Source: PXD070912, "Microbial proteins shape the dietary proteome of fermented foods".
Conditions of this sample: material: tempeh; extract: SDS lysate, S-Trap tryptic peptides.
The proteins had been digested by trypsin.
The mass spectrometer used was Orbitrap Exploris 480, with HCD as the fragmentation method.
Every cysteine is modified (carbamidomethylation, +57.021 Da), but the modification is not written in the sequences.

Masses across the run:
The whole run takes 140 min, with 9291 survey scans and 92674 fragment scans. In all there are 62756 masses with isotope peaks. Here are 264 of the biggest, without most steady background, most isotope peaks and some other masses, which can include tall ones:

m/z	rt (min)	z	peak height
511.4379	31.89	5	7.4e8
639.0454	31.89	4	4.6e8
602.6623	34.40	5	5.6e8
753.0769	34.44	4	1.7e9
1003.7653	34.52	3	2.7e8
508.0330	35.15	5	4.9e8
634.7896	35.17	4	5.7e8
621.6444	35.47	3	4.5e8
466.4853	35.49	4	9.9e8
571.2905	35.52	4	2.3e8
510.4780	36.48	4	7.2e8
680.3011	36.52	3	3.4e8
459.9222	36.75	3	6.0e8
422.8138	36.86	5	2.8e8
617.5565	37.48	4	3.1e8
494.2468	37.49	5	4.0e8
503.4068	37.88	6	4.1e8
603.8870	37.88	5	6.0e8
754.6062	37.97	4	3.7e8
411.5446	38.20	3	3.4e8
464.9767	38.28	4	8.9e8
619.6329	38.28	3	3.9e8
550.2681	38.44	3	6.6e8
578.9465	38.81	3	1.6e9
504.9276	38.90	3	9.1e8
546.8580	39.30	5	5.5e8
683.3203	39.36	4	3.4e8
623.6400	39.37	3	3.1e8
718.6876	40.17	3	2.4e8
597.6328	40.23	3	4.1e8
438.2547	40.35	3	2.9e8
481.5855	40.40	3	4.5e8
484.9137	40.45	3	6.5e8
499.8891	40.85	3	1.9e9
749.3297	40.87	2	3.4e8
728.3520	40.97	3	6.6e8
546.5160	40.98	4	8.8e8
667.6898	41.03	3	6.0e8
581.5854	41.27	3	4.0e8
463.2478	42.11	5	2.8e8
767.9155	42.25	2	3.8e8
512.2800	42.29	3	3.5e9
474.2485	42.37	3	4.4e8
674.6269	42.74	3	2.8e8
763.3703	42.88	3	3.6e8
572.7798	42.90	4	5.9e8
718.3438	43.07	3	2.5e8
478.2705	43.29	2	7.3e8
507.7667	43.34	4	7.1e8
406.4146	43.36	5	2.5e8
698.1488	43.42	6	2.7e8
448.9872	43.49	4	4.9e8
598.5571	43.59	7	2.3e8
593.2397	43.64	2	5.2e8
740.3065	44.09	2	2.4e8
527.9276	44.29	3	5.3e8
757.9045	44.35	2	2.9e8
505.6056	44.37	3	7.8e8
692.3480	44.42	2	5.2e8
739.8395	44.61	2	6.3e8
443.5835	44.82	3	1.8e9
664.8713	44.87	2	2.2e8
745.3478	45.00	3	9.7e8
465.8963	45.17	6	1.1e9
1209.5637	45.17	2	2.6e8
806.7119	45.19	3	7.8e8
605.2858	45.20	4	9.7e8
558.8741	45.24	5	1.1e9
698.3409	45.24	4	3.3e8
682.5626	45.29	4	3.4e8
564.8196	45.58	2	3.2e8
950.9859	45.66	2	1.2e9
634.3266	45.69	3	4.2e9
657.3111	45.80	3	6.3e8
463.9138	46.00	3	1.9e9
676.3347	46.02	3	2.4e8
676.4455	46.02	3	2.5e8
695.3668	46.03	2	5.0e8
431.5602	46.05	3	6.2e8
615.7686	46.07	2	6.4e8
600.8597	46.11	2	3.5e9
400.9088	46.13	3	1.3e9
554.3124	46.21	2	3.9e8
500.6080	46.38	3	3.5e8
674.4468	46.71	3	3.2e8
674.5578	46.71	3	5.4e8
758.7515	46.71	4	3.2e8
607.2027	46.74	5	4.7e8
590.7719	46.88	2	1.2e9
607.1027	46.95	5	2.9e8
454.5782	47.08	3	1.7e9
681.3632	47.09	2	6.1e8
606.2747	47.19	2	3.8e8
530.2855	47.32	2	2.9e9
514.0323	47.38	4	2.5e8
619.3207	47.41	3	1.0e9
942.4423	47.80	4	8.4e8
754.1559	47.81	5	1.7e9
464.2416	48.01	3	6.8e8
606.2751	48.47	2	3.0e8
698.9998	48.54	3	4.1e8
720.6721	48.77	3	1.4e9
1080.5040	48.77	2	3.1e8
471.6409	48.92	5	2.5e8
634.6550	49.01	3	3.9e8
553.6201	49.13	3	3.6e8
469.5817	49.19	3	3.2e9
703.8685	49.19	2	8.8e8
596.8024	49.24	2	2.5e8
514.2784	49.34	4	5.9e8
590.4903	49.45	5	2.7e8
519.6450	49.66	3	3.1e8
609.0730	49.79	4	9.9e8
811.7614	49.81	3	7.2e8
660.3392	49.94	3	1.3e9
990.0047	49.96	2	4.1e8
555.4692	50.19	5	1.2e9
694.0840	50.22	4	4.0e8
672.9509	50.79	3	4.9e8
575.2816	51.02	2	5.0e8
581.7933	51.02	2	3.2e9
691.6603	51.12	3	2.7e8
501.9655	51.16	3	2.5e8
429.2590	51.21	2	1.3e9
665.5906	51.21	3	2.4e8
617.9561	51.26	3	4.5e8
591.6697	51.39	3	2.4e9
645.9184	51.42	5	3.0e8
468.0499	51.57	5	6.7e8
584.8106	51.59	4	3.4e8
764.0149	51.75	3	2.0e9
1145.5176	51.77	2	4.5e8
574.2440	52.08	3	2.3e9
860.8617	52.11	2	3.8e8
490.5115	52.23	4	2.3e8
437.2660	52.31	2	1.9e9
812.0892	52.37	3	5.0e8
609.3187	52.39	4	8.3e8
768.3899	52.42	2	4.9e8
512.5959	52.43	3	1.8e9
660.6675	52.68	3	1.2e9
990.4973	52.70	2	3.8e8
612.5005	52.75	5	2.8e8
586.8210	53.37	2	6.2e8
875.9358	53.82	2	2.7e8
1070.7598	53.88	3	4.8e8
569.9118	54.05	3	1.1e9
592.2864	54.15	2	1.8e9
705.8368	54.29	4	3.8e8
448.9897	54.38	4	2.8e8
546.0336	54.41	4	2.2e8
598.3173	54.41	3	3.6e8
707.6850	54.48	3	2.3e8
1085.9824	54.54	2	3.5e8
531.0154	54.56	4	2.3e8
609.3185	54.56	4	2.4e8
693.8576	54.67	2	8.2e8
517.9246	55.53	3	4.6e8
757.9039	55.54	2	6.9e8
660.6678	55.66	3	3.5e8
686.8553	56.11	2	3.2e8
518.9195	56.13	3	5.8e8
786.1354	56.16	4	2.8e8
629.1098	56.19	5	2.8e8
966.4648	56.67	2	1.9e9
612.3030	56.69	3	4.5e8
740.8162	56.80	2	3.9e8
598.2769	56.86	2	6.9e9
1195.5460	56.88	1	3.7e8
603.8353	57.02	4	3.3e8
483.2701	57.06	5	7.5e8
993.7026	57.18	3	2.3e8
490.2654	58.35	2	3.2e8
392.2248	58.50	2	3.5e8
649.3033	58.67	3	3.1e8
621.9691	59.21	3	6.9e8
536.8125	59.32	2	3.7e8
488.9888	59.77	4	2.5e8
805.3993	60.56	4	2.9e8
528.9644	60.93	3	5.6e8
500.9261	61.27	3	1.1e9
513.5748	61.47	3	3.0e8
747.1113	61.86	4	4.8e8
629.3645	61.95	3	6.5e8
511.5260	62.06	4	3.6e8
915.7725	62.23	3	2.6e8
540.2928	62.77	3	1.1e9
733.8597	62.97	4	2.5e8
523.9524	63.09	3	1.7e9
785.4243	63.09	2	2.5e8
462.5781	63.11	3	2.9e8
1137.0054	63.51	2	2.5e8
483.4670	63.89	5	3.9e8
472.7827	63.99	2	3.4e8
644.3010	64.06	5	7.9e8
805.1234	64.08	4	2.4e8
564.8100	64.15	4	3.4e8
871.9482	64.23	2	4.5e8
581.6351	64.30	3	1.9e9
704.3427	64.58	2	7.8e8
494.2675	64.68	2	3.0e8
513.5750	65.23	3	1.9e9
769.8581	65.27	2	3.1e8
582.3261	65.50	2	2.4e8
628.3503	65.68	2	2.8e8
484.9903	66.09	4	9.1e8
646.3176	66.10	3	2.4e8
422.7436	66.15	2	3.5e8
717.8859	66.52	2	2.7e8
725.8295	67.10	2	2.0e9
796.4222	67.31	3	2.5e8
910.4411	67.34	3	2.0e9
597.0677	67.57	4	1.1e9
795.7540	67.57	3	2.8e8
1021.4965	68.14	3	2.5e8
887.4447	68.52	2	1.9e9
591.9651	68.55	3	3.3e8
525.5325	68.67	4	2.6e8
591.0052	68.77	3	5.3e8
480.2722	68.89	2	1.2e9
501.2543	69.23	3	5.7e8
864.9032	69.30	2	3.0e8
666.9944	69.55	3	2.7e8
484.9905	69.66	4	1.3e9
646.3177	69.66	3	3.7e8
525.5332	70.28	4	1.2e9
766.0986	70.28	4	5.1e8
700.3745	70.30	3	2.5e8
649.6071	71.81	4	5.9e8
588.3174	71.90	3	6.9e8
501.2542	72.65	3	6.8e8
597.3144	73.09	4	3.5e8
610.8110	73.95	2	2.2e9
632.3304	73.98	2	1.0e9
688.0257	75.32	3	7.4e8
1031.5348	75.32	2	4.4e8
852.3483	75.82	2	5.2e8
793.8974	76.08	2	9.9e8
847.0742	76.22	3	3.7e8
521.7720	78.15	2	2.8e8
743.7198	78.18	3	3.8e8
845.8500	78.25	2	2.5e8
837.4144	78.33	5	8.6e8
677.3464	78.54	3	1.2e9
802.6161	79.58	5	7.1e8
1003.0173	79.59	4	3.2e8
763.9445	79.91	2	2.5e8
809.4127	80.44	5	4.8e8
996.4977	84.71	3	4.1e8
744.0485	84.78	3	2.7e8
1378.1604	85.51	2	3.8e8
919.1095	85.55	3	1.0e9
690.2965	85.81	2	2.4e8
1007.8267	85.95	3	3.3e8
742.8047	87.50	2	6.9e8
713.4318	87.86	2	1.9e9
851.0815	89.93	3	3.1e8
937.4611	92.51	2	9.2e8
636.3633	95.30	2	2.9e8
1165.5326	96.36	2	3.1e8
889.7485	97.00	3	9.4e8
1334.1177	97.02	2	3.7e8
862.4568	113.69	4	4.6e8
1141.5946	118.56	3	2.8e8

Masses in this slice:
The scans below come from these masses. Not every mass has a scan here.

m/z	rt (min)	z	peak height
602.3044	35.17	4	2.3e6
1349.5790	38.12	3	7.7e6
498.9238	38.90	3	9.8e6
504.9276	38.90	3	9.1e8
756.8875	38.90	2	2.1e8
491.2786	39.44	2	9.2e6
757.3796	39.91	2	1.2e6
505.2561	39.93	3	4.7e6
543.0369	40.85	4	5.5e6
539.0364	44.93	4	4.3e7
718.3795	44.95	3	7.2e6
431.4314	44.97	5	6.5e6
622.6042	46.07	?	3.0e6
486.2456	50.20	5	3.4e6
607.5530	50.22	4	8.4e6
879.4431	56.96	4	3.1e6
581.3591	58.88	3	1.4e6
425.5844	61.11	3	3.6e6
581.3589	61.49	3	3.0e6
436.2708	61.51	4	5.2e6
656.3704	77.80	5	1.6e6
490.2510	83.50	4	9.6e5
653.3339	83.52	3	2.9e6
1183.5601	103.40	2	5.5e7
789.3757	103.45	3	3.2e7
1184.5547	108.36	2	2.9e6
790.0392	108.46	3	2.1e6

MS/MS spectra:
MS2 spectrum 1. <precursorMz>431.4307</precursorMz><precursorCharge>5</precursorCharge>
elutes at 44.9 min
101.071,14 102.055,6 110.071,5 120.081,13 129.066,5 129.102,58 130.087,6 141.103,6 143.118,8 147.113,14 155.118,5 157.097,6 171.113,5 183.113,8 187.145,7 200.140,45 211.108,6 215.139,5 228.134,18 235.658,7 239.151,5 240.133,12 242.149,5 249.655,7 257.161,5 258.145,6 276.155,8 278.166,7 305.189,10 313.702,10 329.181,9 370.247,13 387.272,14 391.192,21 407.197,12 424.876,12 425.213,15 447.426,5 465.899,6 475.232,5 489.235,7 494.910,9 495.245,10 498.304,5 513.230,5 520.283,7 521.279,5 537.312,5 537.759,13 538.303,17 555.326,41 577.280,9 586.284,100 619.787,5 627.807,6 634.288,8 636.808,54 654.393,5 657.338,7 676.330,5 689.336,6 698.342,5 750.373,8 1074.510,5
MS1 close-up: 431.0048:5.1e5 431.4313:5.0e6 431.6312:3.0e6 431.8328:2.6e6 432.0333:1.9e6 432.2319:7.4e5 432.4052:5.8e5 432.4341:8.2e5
Peaks accounted for: 101.071 (Imm-Q); 102.055 (Imm-E); 110.071 (Imm-H); 120.081 (b2-H2O^2); 129.102 (y1-H2O); 130.087 (y1-NH3); 147.113 (y1); 157.097 (GV internal); 187.145 (LT-CO internal); 200.140 (NL-CO internal); 215.139 (LT internal); 228.134 (NL internal); 239.151 (b2-H2O); 240.133 (b2-NH3); 242.149 (QL internal); 249.655 (b4^2); 257.161 (b2); 258.145 (y2-H2O); 276.155 (y2); 278.166 (b5^2); 329.181 (NLT internal); 370.247 (b3); 391.192 (y9^3); 407.197 (y3); 424.876 (y10^3); 425.213 (y10^3 iso1); 498.304 (b4); 520.283 (y4); 537.312 (b5-H2O); 537.759 (y8^2); 538.303 (b5-NH3); 555.326 (b5); 577.280 (y9-H2O^2); 586.284 (y9^2); 627.807 (y10-H2O^2); 636.808 (y10^2); 654.393 (b6); 657.338 (y5); 750.373 (y12^2); 1074.510 (y8)
Peptide candidates:
#1 KQLQGVNLTPCEKHIMEK (almost certain)

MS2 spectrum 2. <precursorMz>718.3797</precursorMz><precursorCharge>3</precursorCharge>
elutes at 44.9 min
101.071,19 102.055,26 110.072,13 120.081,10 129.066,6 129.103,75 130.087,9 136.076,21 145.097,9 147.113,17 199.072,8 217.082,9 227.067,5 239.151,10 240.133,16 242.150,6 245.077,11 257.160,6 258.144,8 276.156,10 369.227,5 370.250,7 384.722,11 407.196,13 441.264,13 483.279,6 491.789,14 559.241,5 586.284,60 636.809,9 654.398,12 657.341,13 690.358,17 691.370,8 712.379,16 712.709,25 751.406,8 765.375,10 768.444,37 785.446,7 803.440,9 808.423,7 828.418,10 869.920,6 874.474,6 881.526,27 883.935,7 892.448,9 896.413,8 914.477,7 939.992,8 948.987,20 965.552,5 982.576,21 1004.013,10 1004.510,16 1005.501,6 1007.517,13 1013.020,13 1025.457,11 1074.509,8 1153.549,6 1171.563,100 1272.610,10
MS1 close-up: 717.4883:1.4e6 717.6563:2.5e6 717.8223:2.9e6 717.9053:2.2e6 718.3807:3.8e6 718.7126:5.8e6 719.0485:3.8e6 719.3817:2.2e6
The same neutral mass as scan 1, at another charge and at about the same time. The peaks in common include scan 1's b6, y1, y2, y3, y5, y8, y9^2 and y10^2.
Peaks accounted for: 101.071 (Imm-Q); 102.055 (Imm-E); 110.072 (Imm-H); 120.081 (b2-H2O^2); 129.103 (y1-H2O); 130.087 (y1-NH3); 147.113 (y1); 239.151 (b2-H2O); 240.133 (b2-NH3); 242.150 (QL internal); 257.160 (b2); 258.144 (y2-H2O); 276.156 (y2); 370.250 (b3); 384.722 (b7^2); 407.196 (y3); 441.264 (b8^2); 483.279 (b9-NH3^2); 491.789 (b9^2); 586.284 (y9^2); 636.809 (y10^2); 654.398 (b6); 657.341 (y5); 712.379 (precursor-H2O^3); 712.709 (precursor-NH3^3); 751.406 (b7-NH3); 765.375 (PCEKHI internal); 768.444 (b7); 808.423 (b14-H2O^2); 828.418 (y14^2); 881.526 (b8); 883.935 (y15-NH3^2); 892.448 (y15^2); 914.477 (y7); 939.992 (y16-H2O^2); 948.987 (y16^2); 965.552 (b9-NH3); 982.576 (b9); 1004.013 (b17^2); 1004.510 (y17-NH3^2); 1013.020 (y17^2); 1074.509 (y8); 1153.549 (y9-H2O); 1171.563 (y9); 1272.610 (y10)
Peptide candidates:
#1 KQLQGVNLTPCEKHIMEK (almost certain)

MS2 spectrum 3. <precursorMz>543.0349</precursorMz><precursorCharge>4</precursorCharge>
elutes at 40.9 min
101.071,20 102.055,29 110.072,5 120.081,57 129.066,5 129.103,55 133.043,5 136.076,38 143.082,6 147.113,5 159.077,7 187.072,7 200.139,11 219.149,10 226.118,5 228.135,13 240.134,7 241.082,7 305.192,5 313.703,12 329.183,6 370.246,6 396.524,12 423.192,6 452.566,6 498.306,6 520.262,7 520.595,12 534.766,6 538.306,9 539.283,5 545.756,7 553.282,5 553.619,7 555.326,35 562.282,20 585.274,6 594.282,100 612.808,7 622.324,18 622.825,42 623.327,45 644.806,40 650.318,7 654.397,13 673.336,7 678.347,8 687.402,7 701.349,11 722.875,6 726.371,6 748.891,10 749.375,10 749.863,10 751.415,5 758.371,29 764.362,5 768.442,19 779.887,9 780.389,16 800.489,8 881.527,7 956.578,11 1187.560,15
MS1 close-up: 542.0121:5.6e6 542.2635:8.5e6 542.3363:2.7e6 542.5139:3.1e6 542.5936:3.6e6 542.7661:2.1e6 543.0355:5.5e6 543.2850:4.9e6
Relative to scan 2, the neutral mass is about 15.99 Da heavier. Recurring here: that scan's b3, b6, b7, b8 and y1. Shifted by that mass, divided by the ion's charge: that scan's y3 to 423.192, y5 to 673.336, y9 to 1187.560, y9^2 to 594.282, y10^2 to 644.806.
Peaks accounted for: 101.071 (Imm-Q); 102.055 (Imm-E); 110.072 (Imm-H); 120.081 (b2-H2O^2); 129.103 (y1-H2O); 133.043 (Imm-C(cam)); 147.113 (y1); 200.139 (NL-CO internal); 228.135 (NL internal); 240.134 (b2-NH3); 329.183 (NLT internal); 370.246 (b3); 396.524 (y9^3); 423.192 (y3); 498.306 (b4); 545.756 (y8^2); 555.326 (b5); 562.282 (y9-CH4SO^2); 585.274 (y9-H2O^2); 594.282 (y9^2); 612.808 (y10-CH4SO^2); 644.806 (y10^2); 654.397 (b6); 673.336 (y5); 701.349 (y11^2); 726.371 (y12-CH4SO^2); 749.863 (y12-NH3^2); 751.415 (b7-NH3); 758.371 (y12^2); 768.442 (b7); 881.527 (b8); 1187.560 (y9)
Peptide candidates:
#1 KQLQGVNLTPCEKHIM[Oxidation]EK (almost certain)

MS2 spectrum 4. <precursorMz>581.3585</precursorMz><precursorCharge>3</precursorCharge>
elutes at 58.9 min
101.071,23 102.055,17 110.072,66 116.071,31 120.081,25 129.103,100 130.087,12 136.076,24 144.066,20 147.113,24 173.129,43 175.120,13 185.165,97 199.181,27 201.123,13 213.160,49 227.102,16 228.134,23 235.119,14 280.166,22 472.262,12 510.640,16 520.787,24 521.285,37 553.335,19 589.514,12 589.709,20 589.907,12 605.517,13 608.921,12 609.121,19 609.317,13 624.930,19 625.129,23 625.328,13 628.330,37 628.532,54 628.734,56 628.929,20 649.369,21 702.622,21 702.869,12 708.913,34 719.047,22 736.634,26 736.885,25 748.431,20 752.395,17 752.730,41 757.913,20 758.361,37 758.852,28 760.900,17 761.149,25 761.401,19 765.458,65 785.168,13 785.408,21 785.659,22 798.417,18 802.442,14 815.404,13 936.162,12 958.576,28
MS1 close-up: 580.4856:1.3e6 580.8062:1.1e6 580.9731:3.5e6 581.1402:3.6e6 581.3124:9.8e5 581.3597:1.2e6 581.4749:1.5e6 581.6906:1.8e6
Peaks accounted for: 101.071 (Imm-Q); 120.081 (Imm-F); 129.103 (y1-H2O); 130.087 (y1-NH3); 147.113 (y1); 185.165 (a2); 213.160 (b2); 510.640 (y13^3); 649.369 (y5); 708.913 (y12^2); 748.431 (y6); 765.458 (y13^2); 958.576 (y8)
Peptide candidates:
#1 LVLSKN[Deamidated]KPLVVQFQK (more likely than not)

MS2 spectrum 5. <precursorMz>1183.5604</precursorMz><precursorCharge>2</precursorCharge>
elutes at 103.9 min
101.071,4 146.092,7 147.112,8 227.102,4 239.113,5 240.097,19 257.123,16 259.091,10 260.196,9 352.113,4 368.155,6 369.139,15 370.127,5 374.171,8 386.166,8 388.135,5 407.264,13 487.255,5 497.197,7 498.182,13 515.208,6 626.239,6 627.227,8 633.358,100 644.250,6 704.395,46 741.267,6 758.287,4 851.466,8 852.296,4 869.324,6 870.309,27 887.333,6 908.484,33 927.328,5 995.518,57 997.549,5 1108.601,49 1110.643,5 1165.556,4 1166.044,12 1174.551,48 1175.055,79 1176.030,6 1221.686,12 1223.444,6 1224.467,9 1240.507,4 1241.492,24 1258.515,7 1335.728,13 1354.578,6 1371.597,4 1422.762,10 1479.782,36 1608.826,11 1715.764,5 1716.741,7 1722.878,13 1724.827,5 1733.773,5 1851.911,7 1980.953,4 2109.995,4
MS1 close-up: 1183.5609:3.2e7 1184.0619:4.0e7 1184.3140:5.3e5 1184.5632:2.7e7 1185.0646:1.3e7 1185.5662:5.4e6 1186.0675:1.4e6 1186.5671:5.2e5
Peaks accounted for: 101.071 (a1); 147.112 (y1); 227.102 (PE internal); 239.113 (b2-H2O); 240.097 (b2-NH3); 257.123 (b2); 259.091 (EE internal); 260.196 (y2); 368.155 (b3-H2O); 369.139 (b3-NH3); 374.171 (PEF internal); 386.166 (b3); 388.135 (EEE internal); 407.264 (y3); 487.255 (PEFL internal); 497.197 (b4-H2O); 498.182 (b4-NH3); 515.208 (b4); 626.239 (b5-H2O); 627.227 (b5-NH3); 633.358 (y5); 644.250 (b5); 704.395 (y6); 741.267 (b6-NH3); 758.287 (b6); 851.466 (y7); 869.324 (b7-H2O); 870.309 (b7-NH3); 887.333 (b7); 908.484 (y8); 927.328 (b8-NH3); 995.518 (y9); 1108.601 (y10); 1174.551 (precursor-H2O^2); 1175.055 (precursor-NH3^2); 1221.686 (y11); 1240.507 (b11-H2O); 1241.492 (b11-NH3); 1258.515 (b11); 1335.728 (y12); 1354.578 (b12-NH3); 1371.597 (b12); 1422.762 (y13); 1479.782 (y14); 1608.826 (y15); 1716.741 (b16-NH3); 1722.878 (y16); 1851.911 (y17); 1980.953 (y18); 2109.995 (y19)
Peptide candidates:
#1 QQEEENEGSNILSGFAPEFLK (almost certain)

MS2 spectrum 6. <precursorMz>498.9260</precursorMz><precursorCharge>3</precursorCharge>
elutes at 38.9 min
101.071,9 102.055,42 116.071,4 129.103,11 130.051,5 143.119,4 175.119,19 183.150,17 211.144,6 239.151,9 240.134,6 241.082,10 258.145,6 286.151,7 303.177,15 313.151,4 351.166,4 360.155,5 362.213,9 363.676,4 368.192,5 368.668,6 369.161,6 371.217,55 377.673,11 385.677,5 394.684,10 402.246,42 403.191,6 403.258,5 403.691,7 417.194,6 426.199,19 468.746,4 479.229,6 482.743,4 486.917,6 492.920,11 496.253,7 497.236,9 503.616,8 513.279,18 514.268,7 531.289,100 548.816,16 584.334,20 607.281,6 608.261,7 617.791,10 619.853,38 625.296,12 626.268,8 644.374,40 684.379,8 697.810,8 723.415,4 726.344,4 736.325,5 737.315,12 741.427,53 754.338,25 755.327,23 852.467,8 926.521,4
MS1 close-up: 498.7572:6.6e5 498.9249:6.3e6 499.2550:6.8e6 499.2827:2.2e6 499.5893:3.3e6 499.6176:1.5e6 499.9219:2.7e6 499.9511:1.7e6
Peaks accounted for: 101.071 (a1); 102.055 (Imm-E); 175.119 (y1); 183.150 (PL-CO internal); 211.144 (PL internal); 239.151 (b2-H2O); 240.134 (b2-NH3); 241.082 (EE[Dehydrated] internal); 286.151 (y2-NH3); 303.177 (y2); 313.151 (b5^2); 362.213 (y6-H2O^2); 368.192 (b3-NH3); 368.668 (b6-H2O^2); 369.161 (b6-NH3^2); 371.217 (y6^2); 377.673 (b6^2); 402.246 (y3); 417.194 (b7-H2O^2); 426.199 (b7^2); 482.743 (b8^2); 492.920 (precursor-H2O^3); 496.253 (b4-H2O); 497.236 (b4-NH3); 513.279 (y4-H2O); 514.268 (b4); 531.289 (y4); 607.281 (b5-H2O); 625.296 (b5); 644.374 (y5); 723.415 (y6-H2O); 726.344 (a6); 736.325 (b6-H2O); 737.315 (b6-NH3); 741.427 (y6); 754.338 (b6)
Peptide candidates:
#1 QKQEE[Dehydrated]EPLEVQR (more likely than not)
#2 QKQE[Dehydrated]EEPLEVQR (less likely)
These differ only in where the modification sits.

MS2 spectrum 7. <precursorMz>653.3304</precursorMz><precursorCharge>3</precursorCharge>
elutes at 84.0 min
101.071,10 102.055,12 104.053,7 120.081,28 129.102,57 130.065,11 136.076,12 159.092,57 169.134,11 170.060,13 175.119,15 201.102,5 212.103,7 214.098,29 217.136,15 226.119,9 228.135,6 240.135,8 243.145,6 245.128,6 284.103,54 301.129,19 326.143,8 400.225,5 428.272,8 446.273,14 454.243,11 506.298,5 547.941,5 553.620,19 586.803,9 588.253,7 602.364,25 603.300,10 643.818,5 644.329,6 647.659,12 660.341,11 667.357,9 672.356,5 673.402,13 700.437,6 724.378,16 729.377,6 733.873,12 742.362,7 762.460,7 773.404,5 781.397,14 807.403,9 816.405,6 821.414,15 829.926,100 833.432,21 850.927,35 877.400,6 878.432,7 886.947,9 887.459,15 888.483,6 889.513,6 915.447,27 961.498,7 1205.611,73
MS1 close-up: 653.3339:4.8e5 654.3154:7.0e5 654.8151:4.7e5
Peaks accounted for: 102.055 (Imm-E); 120.081 (Imm-F); 175.119 (y1); 240.135 (b2-H2O); 400.225 (y6^2); 586.803 (y9^2); 647.659 (precursor-NH3^3); 660.341 (y10^2); 733.873 (y11^2); 807.403 (y12^2); 850.927 (y13^2); 915.447 (y14^2)
Peptide candidates:
#1 KESFFFPFELPREER (almost certain)

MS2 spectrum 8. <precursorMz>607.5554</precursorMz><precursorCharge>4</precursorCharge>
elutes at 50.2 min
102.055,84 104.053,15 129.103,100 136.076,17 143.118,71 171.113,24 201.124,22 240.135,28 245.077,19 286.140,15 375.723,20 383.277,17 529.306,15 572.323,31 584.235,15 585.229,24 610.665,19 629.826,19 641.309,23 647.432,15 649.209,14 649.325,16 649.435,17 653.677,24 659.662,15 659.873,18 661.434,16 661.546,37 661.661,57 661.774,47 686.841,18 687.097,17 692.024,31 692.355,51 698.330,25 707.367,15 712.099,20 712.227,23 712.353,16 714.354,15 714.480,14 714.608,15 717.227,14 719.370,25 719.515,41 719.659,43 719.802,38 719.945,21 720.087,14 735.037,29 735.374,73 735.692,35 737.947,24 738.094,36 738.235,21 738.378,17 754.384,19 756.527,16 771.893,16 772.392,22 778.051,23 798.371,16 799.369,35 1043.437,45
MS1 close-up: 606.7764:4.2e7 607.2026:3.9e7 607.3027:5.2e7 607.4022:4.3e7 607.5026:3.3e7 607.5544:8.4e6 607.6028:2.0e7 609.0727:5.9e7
Peaks accounted for: 102.055 (Imm-E); 104.053 (Imm-M); 129.103 (y1-H2O); 136.076 (Imm-Y); 383.277 (b3); 707.367 (b12^2); 754.384 (y6); 771.893 (b13^2); 772.392 (b13^2 iso1)
Peptide candidates:
#1 RLLPEKGTPEYEEMINNHEK (highly likely)

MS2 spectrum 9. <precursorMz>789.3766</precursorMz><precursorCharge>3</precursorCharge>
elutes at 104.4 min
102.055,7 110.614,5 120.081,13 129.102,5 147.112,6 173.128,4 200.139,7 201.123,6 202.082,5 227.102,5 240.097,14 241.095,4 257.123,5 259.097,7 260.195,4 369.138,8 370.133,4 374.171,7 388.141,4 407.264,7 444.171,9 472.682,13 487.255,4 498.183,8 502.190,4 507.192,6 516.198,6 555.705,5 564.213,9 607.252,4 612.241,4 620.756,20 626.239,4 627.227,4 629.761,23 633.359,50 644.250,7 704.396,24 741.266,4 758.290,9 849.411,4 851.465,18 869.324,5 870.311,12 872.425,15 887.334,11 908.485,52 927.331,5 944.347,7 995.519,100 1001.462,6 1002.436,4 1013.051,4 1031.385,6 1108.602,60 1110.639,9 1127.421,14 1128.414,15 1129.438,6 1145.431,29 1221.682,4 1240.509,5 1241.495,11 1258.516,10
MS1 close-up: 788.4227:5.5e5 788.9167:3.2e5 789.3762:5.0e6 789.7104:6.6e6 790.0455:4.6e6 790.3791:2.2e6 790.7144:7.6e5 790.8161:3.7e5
Same neutral mass as scan 5, at another charge. The peaks in common include that scan's y3, y5, y6, y7, y8, y9, y10 and y11.
Peaks accounted for: 102.055 (Imm-E); 120.081 (Imm-F); 129.102 (y1-H2O); 147.112 (y1); 173.128 (LS-CO internal); 201.123 (LS internal); 202.082 (SN internal); 227.102 (PE internal); 240.097 (b2-NH3); 257.123 (b2); 260.195 (y2); 369.138 (b3-NH3); 374.171 (PEF internal); 407.264 (y3); 487.255 (PEFL internal); 498.183 (b4-NH3); 626.239 (b5-H2O); 627.227 (b5-NH3); 633.359 (y5); 644.250 (b5); 704.396 (y6); 741.266 (b6-NH3); 758.290 (b6); 851.465 (y7); 869.324 (b7-H2O); 870.311 (b7-NH3); 887.334 (b7); 908.485 (y8); 927.331 (b8-NH3); 995.519 (y9); 1031.385 (b9); 1108.602 (y10); 1127.421 (b10-H2O); 1128.414 (b10-NH3); 1145.431 (b10); 1221.682 (y11); 1240.509 (b11-H2O); 1241.495 (b11-NH3); 1258.516 (b11)
Peptide candidates:
#1 QQEEENEGSNILSGFAPEFLK (almost certain)

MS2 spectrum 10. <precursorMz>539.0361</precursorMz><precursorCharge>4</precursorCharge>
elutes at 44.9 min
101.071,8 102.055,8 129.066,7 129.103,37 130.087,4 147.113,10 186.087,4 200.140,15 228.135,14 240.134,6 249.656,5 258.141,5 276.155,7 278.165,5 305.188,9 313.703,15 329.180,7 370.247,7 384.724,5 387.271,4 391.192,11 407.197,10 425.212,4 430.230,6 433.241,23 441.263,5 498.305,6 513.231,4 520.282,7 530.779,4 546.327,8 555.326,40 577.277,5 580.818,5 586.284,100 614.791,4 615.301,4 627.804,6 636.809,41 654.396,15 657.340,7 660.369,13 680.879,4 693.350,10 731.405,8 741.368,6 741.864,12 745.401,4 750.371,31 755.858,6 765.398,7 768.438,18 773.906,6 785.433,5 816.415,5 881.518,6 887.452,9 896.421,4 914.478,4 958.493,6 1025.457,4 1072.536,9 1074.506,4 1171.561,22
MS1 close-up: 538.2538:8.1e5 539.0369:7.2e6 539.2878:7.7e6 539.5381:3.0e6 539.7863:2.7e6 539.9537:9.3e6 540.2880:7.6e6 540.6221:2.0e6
Same neutral mass as scan 1, in a different charge state and at about the same time. Recurring here: scan 1's y3, y4, y5, y8, y9^2, y9^3, y10^2 and y12^2.
Peaks accounted for: 101.071 (Imm-Q); 102.055 (Imm-E); 129.103 (y1-H2O); 130.087 (y1-NH3); 147.113 (y1); 186.087 (QG internal); 200.140 (NL-CO internal); 228.135 (NL internal); 240.134 (b2-NH3); 249.656 (b4^2); 276.155 (y2); 278.165 (b5^2); 329.180 (NLT internal); 370.247 (b3); 384.724 (b7^2); 391.192 (y9^3); 407.197 (y3); 441.263 (b8^2); 498.305 (b4); 520.282 (y4); 555.326 (b5); 577.277 (y9-H2O^2); 586.284 (y9^2); 627.804 (y10-H2O^2); 636.809 (y10^2); 654.396 (b6); 657.340 (y5); 693.350 (y11^2); 741.368 (y12-H2O^2); 741.864 (y12-NH3^2); 750.371 (y12^2); 768.438 (b7); 785.433 (y6); 881.518 (b8); 914.478 (y7); 1074.506 (y8); 1171.561 (y9)
Peptide candidates:
#1 KQLQGVNLTPCEKHIMEK (almost certain)
Likely co-fragmented peptide: AGESIKETAANIGASAK (3+), giving 129.066 (b2); 433.241 (y5); 546.327 (y6); 660.369 (y7); 731.405 (y8); 816.415 (b8); 887.452 (b9); 1072.536 (b11)

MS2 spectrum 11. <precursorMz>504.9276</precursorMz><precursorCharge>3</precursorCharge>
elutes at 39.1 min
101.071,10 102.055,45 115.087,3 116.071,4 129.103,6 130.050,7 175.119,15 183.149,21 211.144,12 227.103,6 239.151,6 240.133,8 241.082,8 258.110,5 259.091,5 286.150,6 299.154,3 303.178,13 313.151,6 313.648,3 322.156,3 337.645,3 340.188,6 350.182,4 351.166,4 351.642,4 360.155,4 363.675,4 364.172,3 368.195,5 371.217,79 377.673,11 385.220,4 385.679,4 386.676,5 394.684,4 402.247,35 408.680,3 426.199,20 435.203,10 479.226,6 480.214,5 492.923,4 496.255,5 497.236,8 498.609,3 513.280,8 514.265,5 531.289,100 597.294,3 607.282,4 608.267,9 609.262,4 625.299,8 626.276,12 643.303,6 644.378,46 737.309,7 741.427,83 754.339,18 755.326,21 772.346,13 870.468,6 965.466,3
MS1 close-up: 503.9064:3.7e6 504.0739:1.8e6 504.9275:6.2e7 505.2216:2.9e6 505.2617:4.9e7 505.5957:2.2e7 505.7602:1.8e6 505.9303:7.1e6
Peaks accounted for: 101.071 (a1); 102.055 (Imm-E); 175.119 (y1); 183.149 (PL-CO internal); 211.144 (PL internal); 227.103 (EP internal); 239.151 (b2-H2O); 240.133 (b2-NH3); 241.082 (EE-H2O internal); 258.110 (QE internal); 259.091 (EE internal); 286.150 (y2-NH3); 303.178 (y2); 313.151 (b5-H2O^2); 322.156 (b5^2); 340.188 (EPL internal); 368.195 (b3-NH3); 371.217 (y6^2); 377.673 (b6-H2O^2); 385.220 (b3); 386.676 (b6^2); 402.247 (y3); 426.199 (b7-H2O^2); 435.203 (b7^2); 496.255 (b4-H2O); 497.236 (b4-NH3); 513.280 (y4-H2O); 514.265 (b4); 531.289 (y4); 597.294 (b10-NH3^2); 625.299 (b5-H2O); 626.276 (b5-NH3); 643.303 (b5); 644.378 (y5); 741.427 (y6); 754.339 (b6-H2O); 755.326 (b6-NH3); 772.346 (b6); 870.468 (y7); 965.466 (b8-NH3)
Peptide candidates:
#1 QKQEEEPLEVQR (almost certain)

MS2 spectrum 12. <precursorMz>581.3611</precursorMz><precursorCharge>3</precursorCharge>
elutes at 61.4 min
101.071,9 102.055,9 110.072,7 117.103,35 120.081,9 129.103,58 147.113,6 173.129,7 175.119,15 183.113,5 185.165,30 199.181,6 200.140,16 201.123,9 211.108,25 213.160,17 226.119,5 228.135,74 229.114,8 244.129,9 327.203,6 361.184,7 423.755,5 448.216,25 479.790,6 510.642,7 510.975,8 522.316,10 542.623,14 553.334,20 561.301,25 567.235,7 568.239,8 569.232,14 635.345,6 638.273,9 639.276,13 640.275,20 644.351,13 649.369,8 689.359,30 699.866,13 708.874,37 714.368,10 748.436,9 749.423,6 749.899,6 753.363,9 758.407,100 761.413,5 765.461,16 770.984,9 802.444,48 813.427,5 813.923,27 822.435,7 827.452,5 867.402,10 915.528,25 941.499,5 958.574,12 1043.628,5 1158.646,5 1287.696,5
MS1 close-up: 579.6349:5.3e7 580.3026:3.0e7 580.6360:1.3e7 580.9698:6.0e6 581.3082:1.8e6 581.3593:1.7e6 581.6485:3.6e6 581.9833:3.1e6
Peaks accounted for: 101.071 (Imm-Q); 120.081 (Imm-F); 129.103 (y1-H2O); 147.113 (y1); 185.165 (a2); 213.160 (b2); 479.790 (y8^2); 510.642 (y13^3); 510.975 (y13^3 iso1); 649.369 (y5); 748.436 (y6); 765.461 (y13^2); 958.574 (y8)
Peptide candidates:
#1 LVLSKN[Deamidated]KPLVVQFQK (about even)

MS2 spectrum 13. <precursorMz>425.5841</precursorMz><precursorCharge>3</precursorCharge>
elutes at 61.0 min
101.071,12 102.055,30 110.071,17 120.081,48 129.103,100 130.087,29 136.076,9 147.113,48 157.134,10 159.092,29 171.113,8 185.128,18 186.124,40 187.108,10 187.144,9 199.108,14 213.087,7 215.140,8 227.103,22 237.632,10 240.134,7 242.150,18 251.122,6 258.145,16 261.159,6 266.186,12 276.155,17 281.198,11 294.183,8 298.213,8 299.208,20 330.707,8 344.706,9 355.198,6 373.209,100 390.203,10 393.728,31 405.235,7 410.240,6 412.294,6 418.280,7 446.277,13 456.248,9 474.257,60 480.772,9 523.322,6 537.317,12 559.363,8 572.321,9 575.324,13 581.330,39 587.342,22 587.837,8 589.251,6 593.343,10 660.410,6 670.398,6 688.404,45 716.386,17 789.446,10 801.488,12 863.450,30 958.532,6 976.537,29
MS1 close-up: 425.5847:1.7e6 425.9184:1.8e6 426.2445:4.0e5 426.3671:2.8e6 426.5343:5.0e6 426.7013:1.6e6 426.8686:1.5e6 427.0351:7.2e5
Peaks accounted for: 102.055 (Imm-E); 120.081 (Imm-F); 129.103 (y1-H2O); 130.087 (y1-NH3); 147.113 (y1); 171.113 (b2); 186.124 (GK internal); 187.108 (y3^2); 187.144 (IT-CO internal); 199.108 (TP internal); 215.140 (IT internal); 227.103 (PE internal); 237.632 (y4^2); 258.145 (y2-H2O); 261.159 (LF internal); 276.155 (y2); 281.198 (b3-H2O); 299.208 (b3); 344.706 (b6^2); 355.198 (y3-H2O); 373.209 (y3); 390.203 (LFE internal); 412.294 (b4); 446.277 (GKLF internal); 456.248 (y4-H2O); 474.257 (y4); 559.363 (b5); 572.321 (y10-H2O^2); 581.330 (y10^2); 587.342 (y5); 660.410 (a6); 670.398 (b6-H2O); 688.404 (b6); 716.386 (y6); 801.488 (b7); 863.450 (y7); 958.532 (y8-H2O); 976.537 (y8)
Peptide candidates:
#1 LGKLFEITPEK (almost certain)

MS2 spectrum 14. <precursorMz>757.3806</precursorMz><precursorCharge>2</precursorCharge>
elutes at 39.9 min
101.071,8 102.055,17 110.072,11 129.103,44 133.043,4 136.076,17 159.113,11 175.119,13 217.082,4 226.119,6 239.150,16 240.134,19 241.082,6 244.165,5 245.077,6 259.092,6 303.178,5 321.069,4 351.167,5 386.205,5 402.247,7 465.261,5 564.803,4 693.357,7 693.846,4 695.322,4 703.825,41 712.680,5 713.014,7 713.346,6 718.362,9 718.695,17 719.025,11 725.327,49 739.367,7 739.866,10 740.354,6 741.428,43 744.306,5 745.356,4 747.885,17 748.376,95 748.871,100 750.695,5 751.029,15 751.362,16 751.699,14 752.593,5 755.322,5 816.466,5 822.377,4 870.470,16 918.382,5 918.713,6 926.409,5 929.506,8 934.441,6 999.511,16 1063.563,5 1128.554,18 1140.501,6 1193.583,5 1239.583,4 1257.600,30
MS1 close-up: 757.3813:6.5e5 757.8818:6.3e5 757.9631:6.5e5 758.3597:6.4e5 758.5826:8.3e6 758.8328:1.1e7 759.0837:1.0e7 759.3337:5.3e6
Relative to scan 11, this peptide measures about 0.99 Da heavier. Recurring here: that scan's y1, y2, y3, y6 and y7. Shifted by that mass: that scan's b3 to 386.205.
Peaks accounted for: 101.071 (a1); 102.055 (Imm-E); 175.119 (y1); 239.150 (b2-H2O); 240.134 (b2-NH3); 241.082 (Q[Deamidated]E-H2O internal); 259.092 (Q[Deamidated]E internal); 303.178 (y2); 386.205 (b3); 402.247 (y3); 693.357 (y11^2); 741.428 (y6); 748.376 (precursor-H2O^2); 748.871 (precursor-NH3^2); 755.322 (b6-H2O); 870.470 (y7); 999.511 (y8); 1128.554 (y9); 1239.583 (y10-H2O); 1257.600 (y10)
Peptide candidates:
#1 QKQ[Deamidated]EEEPLEVQR (almost certain)

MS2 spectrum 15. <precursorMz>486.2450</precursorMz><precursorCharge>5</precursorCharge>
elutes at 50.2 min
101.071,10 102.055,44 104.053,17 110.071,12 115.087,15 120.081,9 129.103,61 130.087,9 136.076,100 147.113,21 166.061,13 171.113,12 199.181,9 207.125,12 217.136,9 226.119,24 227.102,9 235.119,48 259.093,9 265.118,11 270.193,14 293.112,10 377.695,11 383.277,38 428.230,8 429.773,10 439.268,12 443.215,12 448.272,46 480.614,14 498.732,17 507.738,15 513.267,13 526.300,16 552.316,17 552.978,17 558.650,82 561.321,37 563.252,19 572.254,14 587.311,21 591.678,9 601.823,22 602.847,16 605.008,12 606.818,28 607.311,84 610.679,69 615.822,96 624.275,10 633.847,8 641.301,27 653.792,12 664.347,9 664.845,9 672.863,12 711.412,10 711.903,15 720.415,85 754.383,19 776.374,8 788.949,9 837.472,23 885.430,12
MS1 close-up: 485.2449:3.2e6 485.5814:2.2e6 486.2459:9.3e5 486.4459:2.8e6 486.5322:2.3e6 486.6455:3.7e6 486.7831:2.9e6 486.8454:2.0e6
Peaks accounted for: 102.055 (Imm-E); 104.053 (Imm-M); 110.071 (Imm-H); 129.103 (y1-H2O); 130.087 (y1-NH3); 136.076 (Imm-Y); 147.113 (y1); 270.193 (b2); 377.695 (y6^2); 383.277 (b3); 439.268 (b8-H2O^2); 443.215 (y7^2); 448.272 (b8^2); 498.732 (y8-H2O^2); 507.738 (y8^2); 513.267 (PEKGT internal); 552.316 (b10-H2O^2); 561.321 (b10^2); 563.252 (y9-H2O^2); 572.254 (y9^2); 624.275 (y5-NH3); 633.847 (b11-H2O^2); 641.301 (y5); 653.792 (y10^2); 754.383 (y6); 885.430 (y7)
Peptide candidates:
#1 RLLPEKGTPEYEEMINNHEK (almost certain)

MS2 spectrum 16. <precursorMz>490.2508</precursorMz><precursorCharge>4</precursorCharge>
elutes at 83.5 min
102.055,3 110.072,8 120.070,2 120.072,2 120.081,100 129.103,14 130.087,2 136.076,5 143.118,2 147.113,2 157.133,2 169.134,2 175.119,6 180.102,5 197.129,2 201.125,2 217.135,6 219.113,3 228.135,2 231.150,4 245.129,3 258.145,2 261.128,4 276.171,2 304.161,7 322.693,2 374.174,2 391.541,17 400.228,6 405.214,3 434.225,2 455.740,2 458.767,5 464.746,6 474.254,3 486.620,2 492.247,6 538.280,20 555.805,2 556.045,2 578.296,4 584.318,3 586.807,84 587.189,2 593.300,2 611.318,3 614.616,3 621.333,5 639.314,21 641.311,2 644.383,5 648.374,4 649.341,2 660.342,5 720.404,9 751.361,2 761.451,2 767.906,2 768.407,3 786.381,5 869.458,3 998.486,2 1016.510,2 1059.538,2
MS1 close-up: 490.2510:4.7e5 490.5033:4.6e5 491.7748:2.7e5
The same neutral mass as scan 7, in a different charge state. The peaks in common include that scan's y1, y6^2, y9^2 and y10^2.
Peaks accounted for: 102.055 (Imm-E); 120.081 (Imm-F); 175.119 (y1); 217.135 (FP-CO internal); 245.129 (FP internal); 258.145 (b2); 304.161 (y2); 374.174 (PFE internal); 391.541 (y9^3); 400.228 (y6^2); 455.740 (y7-H2O^2); 464.746 (y7^2); 492.247 (b4); 538.280 (y8^2); 578.296 (y9-NH3^2); 586.807 (y9^2); 611.318 (a5); 639.314 (b5); 660.342 (y10^2); 786.381 (b6)
Peptide candidates:
#1 KESFFFPFELPREER (almost certain)

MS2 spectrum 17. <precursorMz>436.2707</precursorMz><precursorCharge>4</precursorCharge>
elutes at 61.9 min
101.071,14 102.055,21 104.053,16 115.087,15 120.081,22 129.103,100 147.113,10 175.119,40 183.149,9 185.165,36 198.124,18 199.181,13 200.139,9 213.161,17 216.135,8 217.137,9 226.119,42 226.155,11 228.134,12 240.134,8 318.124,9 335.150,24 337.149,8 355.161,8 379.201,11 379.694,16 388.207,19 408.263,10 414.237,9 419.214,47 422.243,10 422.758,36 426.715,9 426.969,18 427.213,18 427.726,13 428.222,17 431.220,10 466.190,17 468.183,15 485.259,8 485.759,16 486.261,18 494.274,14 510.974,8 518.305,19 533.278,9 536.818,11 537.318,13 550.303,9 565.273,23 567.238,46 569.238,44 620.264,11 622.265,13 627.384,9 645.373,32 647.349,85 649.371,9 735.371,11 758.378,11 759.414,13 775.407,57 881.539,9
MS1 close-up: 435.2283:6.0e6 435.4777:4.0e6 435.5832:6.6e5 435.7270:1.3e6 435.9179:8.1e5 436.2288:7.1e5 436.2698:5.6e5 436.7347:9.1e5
Peaks accounted for: 101.071 (Imm-Q); 120.081 (Imm-F); 129.103 (y1-H2O); 147.113 (y1); 185.165 (a2); 213.161 (b2); 422.243 (y3); 422.758 (y7-NH3^2); 533.278 (y4-NH3); 550.303 (y4); 649.371 (y5); 881.539 (b8)
Peptide candidates:
#1 LVLSKN[Deamidated]KPLVVQFQK (about even)

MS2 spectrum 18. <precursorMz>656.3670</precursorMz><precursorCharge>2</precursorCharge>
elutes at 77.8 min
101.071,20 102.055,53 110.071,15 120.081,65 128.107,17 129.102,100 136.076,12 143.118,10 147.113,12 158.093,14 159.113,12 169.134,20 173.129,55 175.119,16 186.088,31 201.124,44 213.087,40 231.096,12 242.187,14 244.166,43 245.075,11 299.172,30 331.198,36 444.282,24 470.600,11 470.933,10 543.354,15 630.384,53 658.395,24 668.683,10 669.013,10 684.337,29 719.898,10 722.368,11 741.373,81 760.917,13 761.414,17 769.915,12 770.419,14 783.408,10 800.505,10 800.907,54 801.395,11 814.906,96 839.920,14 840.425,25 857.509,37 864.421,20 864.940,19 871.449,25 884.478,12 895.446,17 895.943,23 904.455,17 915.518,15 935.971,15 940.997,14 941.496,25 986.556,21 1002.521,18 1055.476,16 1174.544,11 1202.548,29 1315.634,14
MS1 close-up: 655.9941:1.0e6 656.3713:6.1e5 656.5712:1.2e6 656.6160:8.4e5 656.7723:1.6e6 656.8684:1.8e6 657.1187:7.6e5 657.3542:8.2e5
Peaks accounted for: -
Peptide candidates: not identified
Some peaks fit a peptide that may have been co-isolated: LRSPDDERKQIVTVEGGLSVISPK (4+), giving 147.113 (y1); 244.166 (y2); 331.198 (y3); 444.282 (y4); 543.354 (y5); 630.384 (y6); 857.509 (y9); 986.556 (y10)

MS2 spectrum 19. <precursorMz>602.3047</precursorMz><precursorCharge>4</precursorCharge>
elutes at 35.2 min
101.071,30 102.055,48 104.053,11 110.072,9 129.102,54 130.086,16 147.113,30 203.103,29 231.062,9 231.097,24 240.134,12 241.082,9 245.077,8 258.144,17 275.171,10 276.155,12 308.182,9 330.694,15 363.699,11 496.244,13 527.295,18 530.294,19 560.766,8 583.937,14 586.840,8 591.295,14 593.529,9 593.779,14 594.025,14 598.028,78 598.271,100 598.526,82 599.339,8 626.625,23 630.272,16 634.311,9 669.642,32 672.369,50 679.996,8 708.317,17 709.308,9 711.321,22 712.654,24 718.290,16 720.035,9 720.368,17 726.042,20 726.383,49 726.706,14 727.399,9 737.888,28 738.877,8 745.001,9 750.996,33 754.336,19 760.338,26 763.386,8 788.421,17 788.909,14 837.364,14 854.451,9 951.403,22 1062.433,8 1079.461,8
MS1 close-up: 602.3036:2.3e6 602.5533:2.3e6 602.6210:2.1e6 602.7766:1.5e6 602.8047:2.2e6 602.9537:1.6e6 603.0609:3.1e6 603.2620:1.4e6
Peaks accounted for: 101.071 (Imm-Q); 102.055 (Imm-E); 104.053 (Imm-M); 129.102 (y1-H2O); 130.086 (y1-NH3); 147.113 (y1); 203.103 (a2); 231.097 (b2); 258.144 (y2-H2O); 276.155 (y2); 530.294 (y10^2); 586.840 (y11^2); 672.369 (y13^2); 726.042 (y20^3); 726.383 (y20^3 iso1); 737.888 (y14^2); 788.421 (y15^2)
Peptide candidates:
#1 TEEKTNQTMGNIGEKAQAAKEK (highly likely)

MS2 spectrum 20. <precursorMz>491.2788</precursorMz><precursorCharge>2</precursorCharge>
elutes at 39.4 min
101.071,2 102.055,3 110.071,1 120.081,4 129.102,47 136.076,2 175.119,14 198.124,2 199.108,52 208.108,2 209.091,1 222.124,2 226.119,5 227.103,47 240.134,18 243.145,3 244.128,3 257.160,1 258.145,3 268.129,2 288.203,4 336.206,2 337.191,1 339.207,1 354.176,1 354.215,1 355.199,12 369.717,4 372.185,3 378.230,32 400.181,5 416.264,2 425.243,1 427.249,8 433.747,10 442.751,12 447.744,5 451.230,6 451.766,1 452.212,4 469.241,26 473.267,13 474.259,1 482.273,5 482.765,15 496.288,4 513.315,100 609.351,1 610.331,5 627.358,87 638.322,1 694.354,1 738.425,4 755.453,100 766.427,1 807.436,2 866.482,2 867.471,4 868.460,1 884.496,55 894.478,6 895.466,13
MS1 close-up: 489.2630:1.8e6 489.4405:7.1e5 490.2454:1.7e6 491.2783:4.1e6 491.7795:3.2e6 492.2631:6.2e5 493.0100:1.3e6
Peaks accounted for: 101.071 (Imm-Q); 102.055 (Imm-E); 175.119 (y1); 199.108 (a2); 209.091 (b2-H2O); 226.119 (b4-H2O^2); 227.103 (b2); 240.134 (EK-H2O internal); 243.145 (KN internal); 257.160 (y4^2); 258.145 (EK internal); 288.203 (y2); 337.191 (b3-H2O); 354.176 (EKN-H2O internal); 355.199 (b3); 369.717 (y6-NH3^2); 372.185 (EKN internal); 378.230 (y6^2); 416.264 (y3); 433.747 (y7-H2O^2); 442.751 (y7^2); 451.230 (b4-H2O); 452.212 (b4-NH3); 469.241 (b4); 482.273 (precursor-H2O^2); 482.765 (precursor-NH3^2); 496.288 (y4-NH3); 513.315 (y4); 610.331 (y5-NH3); 627.358 (y5); 694.354 (b6); 738.425 (y6-NH3); 755.453 (y6); 807.436 (b7); 866.482 (y7-H2O); 867.471 (y7-NH3); 884.496 (y7)
Peptide candidates:
#1 PEKNPQLR (almost certain)

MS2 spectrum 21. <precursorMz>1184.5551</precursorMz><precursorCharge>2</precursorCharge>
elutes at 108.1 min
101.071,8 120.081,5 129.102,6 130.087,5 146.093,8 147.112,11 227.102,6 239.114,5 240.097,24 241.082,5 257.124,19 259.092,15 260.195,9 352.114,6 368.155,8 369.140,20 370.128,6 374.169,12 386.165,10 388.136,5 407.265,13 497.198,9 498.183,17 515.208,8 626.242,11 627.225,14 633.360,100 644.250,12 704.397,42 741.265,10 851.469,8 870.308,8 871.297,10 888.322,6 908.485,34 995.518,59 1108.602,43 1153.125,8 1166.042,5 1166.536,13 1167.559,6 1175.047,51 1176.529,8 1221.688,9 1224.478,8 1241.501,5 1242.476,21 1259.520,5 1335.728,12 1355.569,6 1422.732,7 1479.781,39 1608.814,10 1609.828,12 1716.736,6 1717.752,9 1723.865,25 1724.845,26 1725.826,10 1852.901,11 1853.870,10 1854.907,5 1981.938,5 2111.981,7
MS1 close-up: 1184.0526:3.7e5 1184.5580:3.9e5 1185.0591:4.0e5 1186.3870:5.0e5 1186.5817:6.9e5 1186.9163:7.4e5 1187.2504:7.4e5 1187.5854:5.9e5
Peaks accounted for: 101.071 (a1); 120.081 (Imm-F); 129.102 (y1-H2O); 130.087 (y1-NH3); 147.112 (y1); 227.102 (PE internal); 239.114 (b2-H2O); 240.097 (b2-NH3); 241.082 (EE-H2O internal); 257.124 (b2); 259.092 (EE internal); 260.195 (y2); 368.155 (b3-H2O); 369.140 (b3-NH3); 374.169 (PEF internal); 386.165 (b3); 388.136 (EEE internal); 407.265 (y3); 497.198 (b4-H2O); 498.183 (b4-NH3); 515.208 (b4); 626.242 (b5-H2O); 627.225 (b5-NH3); 633.360 (y5); 644.250 (b5); 704.397 (y6); 741.265 (b6-H2O); 851.469 (y7); 870.308 (b7-H2O); 871.297 (b7-NH3); 888.322 (b7); 908.485 (y8); 995.518 (y9); 1108.602 (y10); 1175.047 (precursor-H2O^2); 1221.688 (y11); 1241.501 (b11-H2O); 1242.476 (b11-NH3); 1335.728 (y12); 1355.569 (b12-NH3); 1479.781 (y14); 1608.814 (y15); 1609.828 (y15 iso1); 1716.736 (b16-H2O); 1717.752 (b16-H2O iso1); 1723.865 (y16); 1852.901 (y17); 1981.938 (y18)
Peptide candidates:
#1 QQEEEN[Deamidated]EGSNILSGFAPEFLK via the M+1 peak (highly likely)

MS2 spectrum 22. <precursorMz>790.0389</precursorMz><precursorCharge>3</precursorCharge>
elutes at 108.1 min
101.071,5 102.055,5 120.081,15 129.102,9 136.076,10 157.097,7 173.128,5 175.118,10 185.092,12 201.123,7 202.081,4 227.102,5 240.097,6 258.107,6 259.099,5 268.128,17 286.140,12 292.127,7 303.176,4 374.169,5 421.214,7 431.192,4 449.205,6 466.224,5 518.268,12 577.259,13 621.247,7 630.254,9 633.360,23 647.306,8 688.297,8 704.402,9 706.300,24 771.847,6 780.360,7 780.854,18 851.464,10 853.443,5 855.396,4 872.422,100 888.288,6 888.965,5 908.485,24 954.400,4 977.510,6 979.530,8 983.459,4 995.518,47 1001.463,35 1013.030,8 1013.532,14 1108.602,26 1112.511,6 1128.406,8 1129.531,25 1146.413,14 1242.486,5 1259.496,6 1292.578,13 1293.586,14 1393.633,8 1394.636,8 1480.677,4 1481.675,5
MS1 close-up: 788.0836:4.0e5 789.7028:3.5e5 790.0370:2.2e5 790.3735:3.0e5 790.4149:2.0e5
Peaks accounted for: 101.071 (a1); 102.055 (Imm-E); 120.081 (Imm-F); 129.102 (y1-H2O); 240.097 (b2-NH3); 292.127 (SGF internal); 374.169 (PEF internal); 633.360 (y5); 704.402 (y6); 851.464 (y7); 908.485 (y8); 977.510 (y9-H2O); 995.518 (y9); 1108.602 (y10); 1128.406 (b10-H2O); 1146.413 (b10); 1259.496 (b11)
Peptide candidates:
#1 QQEEEN[Deamidated]EGSNILSGFAPEFLK via the M+1 peak (about even)
#2 QQEEENEGSN[Deamidated]ILSGFAPEFLK via the M+1 peak (less likely)

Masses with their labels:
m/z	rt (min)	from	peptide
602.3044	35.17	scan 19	TEEKTNQTMGNIGEKAQAAKEK
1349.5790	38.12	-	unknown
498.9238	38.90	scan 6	QKQEE[Dehydrated]EPLEVQR (site uncertain)
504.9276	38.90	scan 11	QKQEEEPLEVQR
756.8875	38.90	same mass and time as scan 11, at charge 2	QKQEEEPLEVQR
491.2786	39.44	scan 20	PEKNPQLR
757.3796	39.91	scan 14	QKQ[Deamidated]EEEPLEVQR
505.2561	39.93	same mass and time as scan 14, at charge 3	QKQ[Deamidated]EEEPLEVQR
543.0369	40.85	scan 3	KQLQGVNLTPCEKHIM[Oxidation]EK
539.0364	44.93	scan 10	KQLQGVNLTPCEKHIMEK
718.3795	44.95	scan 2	KQLQGVNLTPCEKHIMEK
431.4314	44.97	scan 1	KQLQGVNLTPCEKHIMEK
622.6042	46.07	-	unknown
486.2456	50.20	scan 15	RLLPEKGTPEYEEMINNHEK
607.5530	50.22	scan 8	RLLPEKGTPEYEEMINNHEK
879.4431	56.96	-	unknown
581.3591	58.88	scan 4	LVLSKN[Deamidated]KPLVVQFQK (uncertain)
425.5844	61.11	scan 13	LGKLFEITPEK
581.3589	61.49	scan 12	LVLSKN[Deamidated]KPLVVQFQK (uncertain)
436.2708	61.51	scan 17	LVLSKN[Deamidated]KPLVVQFQK (uncertain)
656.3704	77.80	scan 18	unknown
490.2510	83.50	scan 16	KESFFFPFELPREER
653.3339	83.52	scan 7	KESFFFPFELPREER
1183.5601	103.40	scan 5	QQEEENEGSNILSGFAPEFLK
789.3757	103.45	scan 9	QQEEENEGSNILSGFAPEFLK
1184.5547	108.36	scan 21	QQEEEN[Deamidated]EGSNILSGFAPEFLK via the M+1 peak
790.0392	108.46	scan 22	QQEEEN[Deamidated]EGSNILSGFAPEFLK via the M+1 peak (uncertain)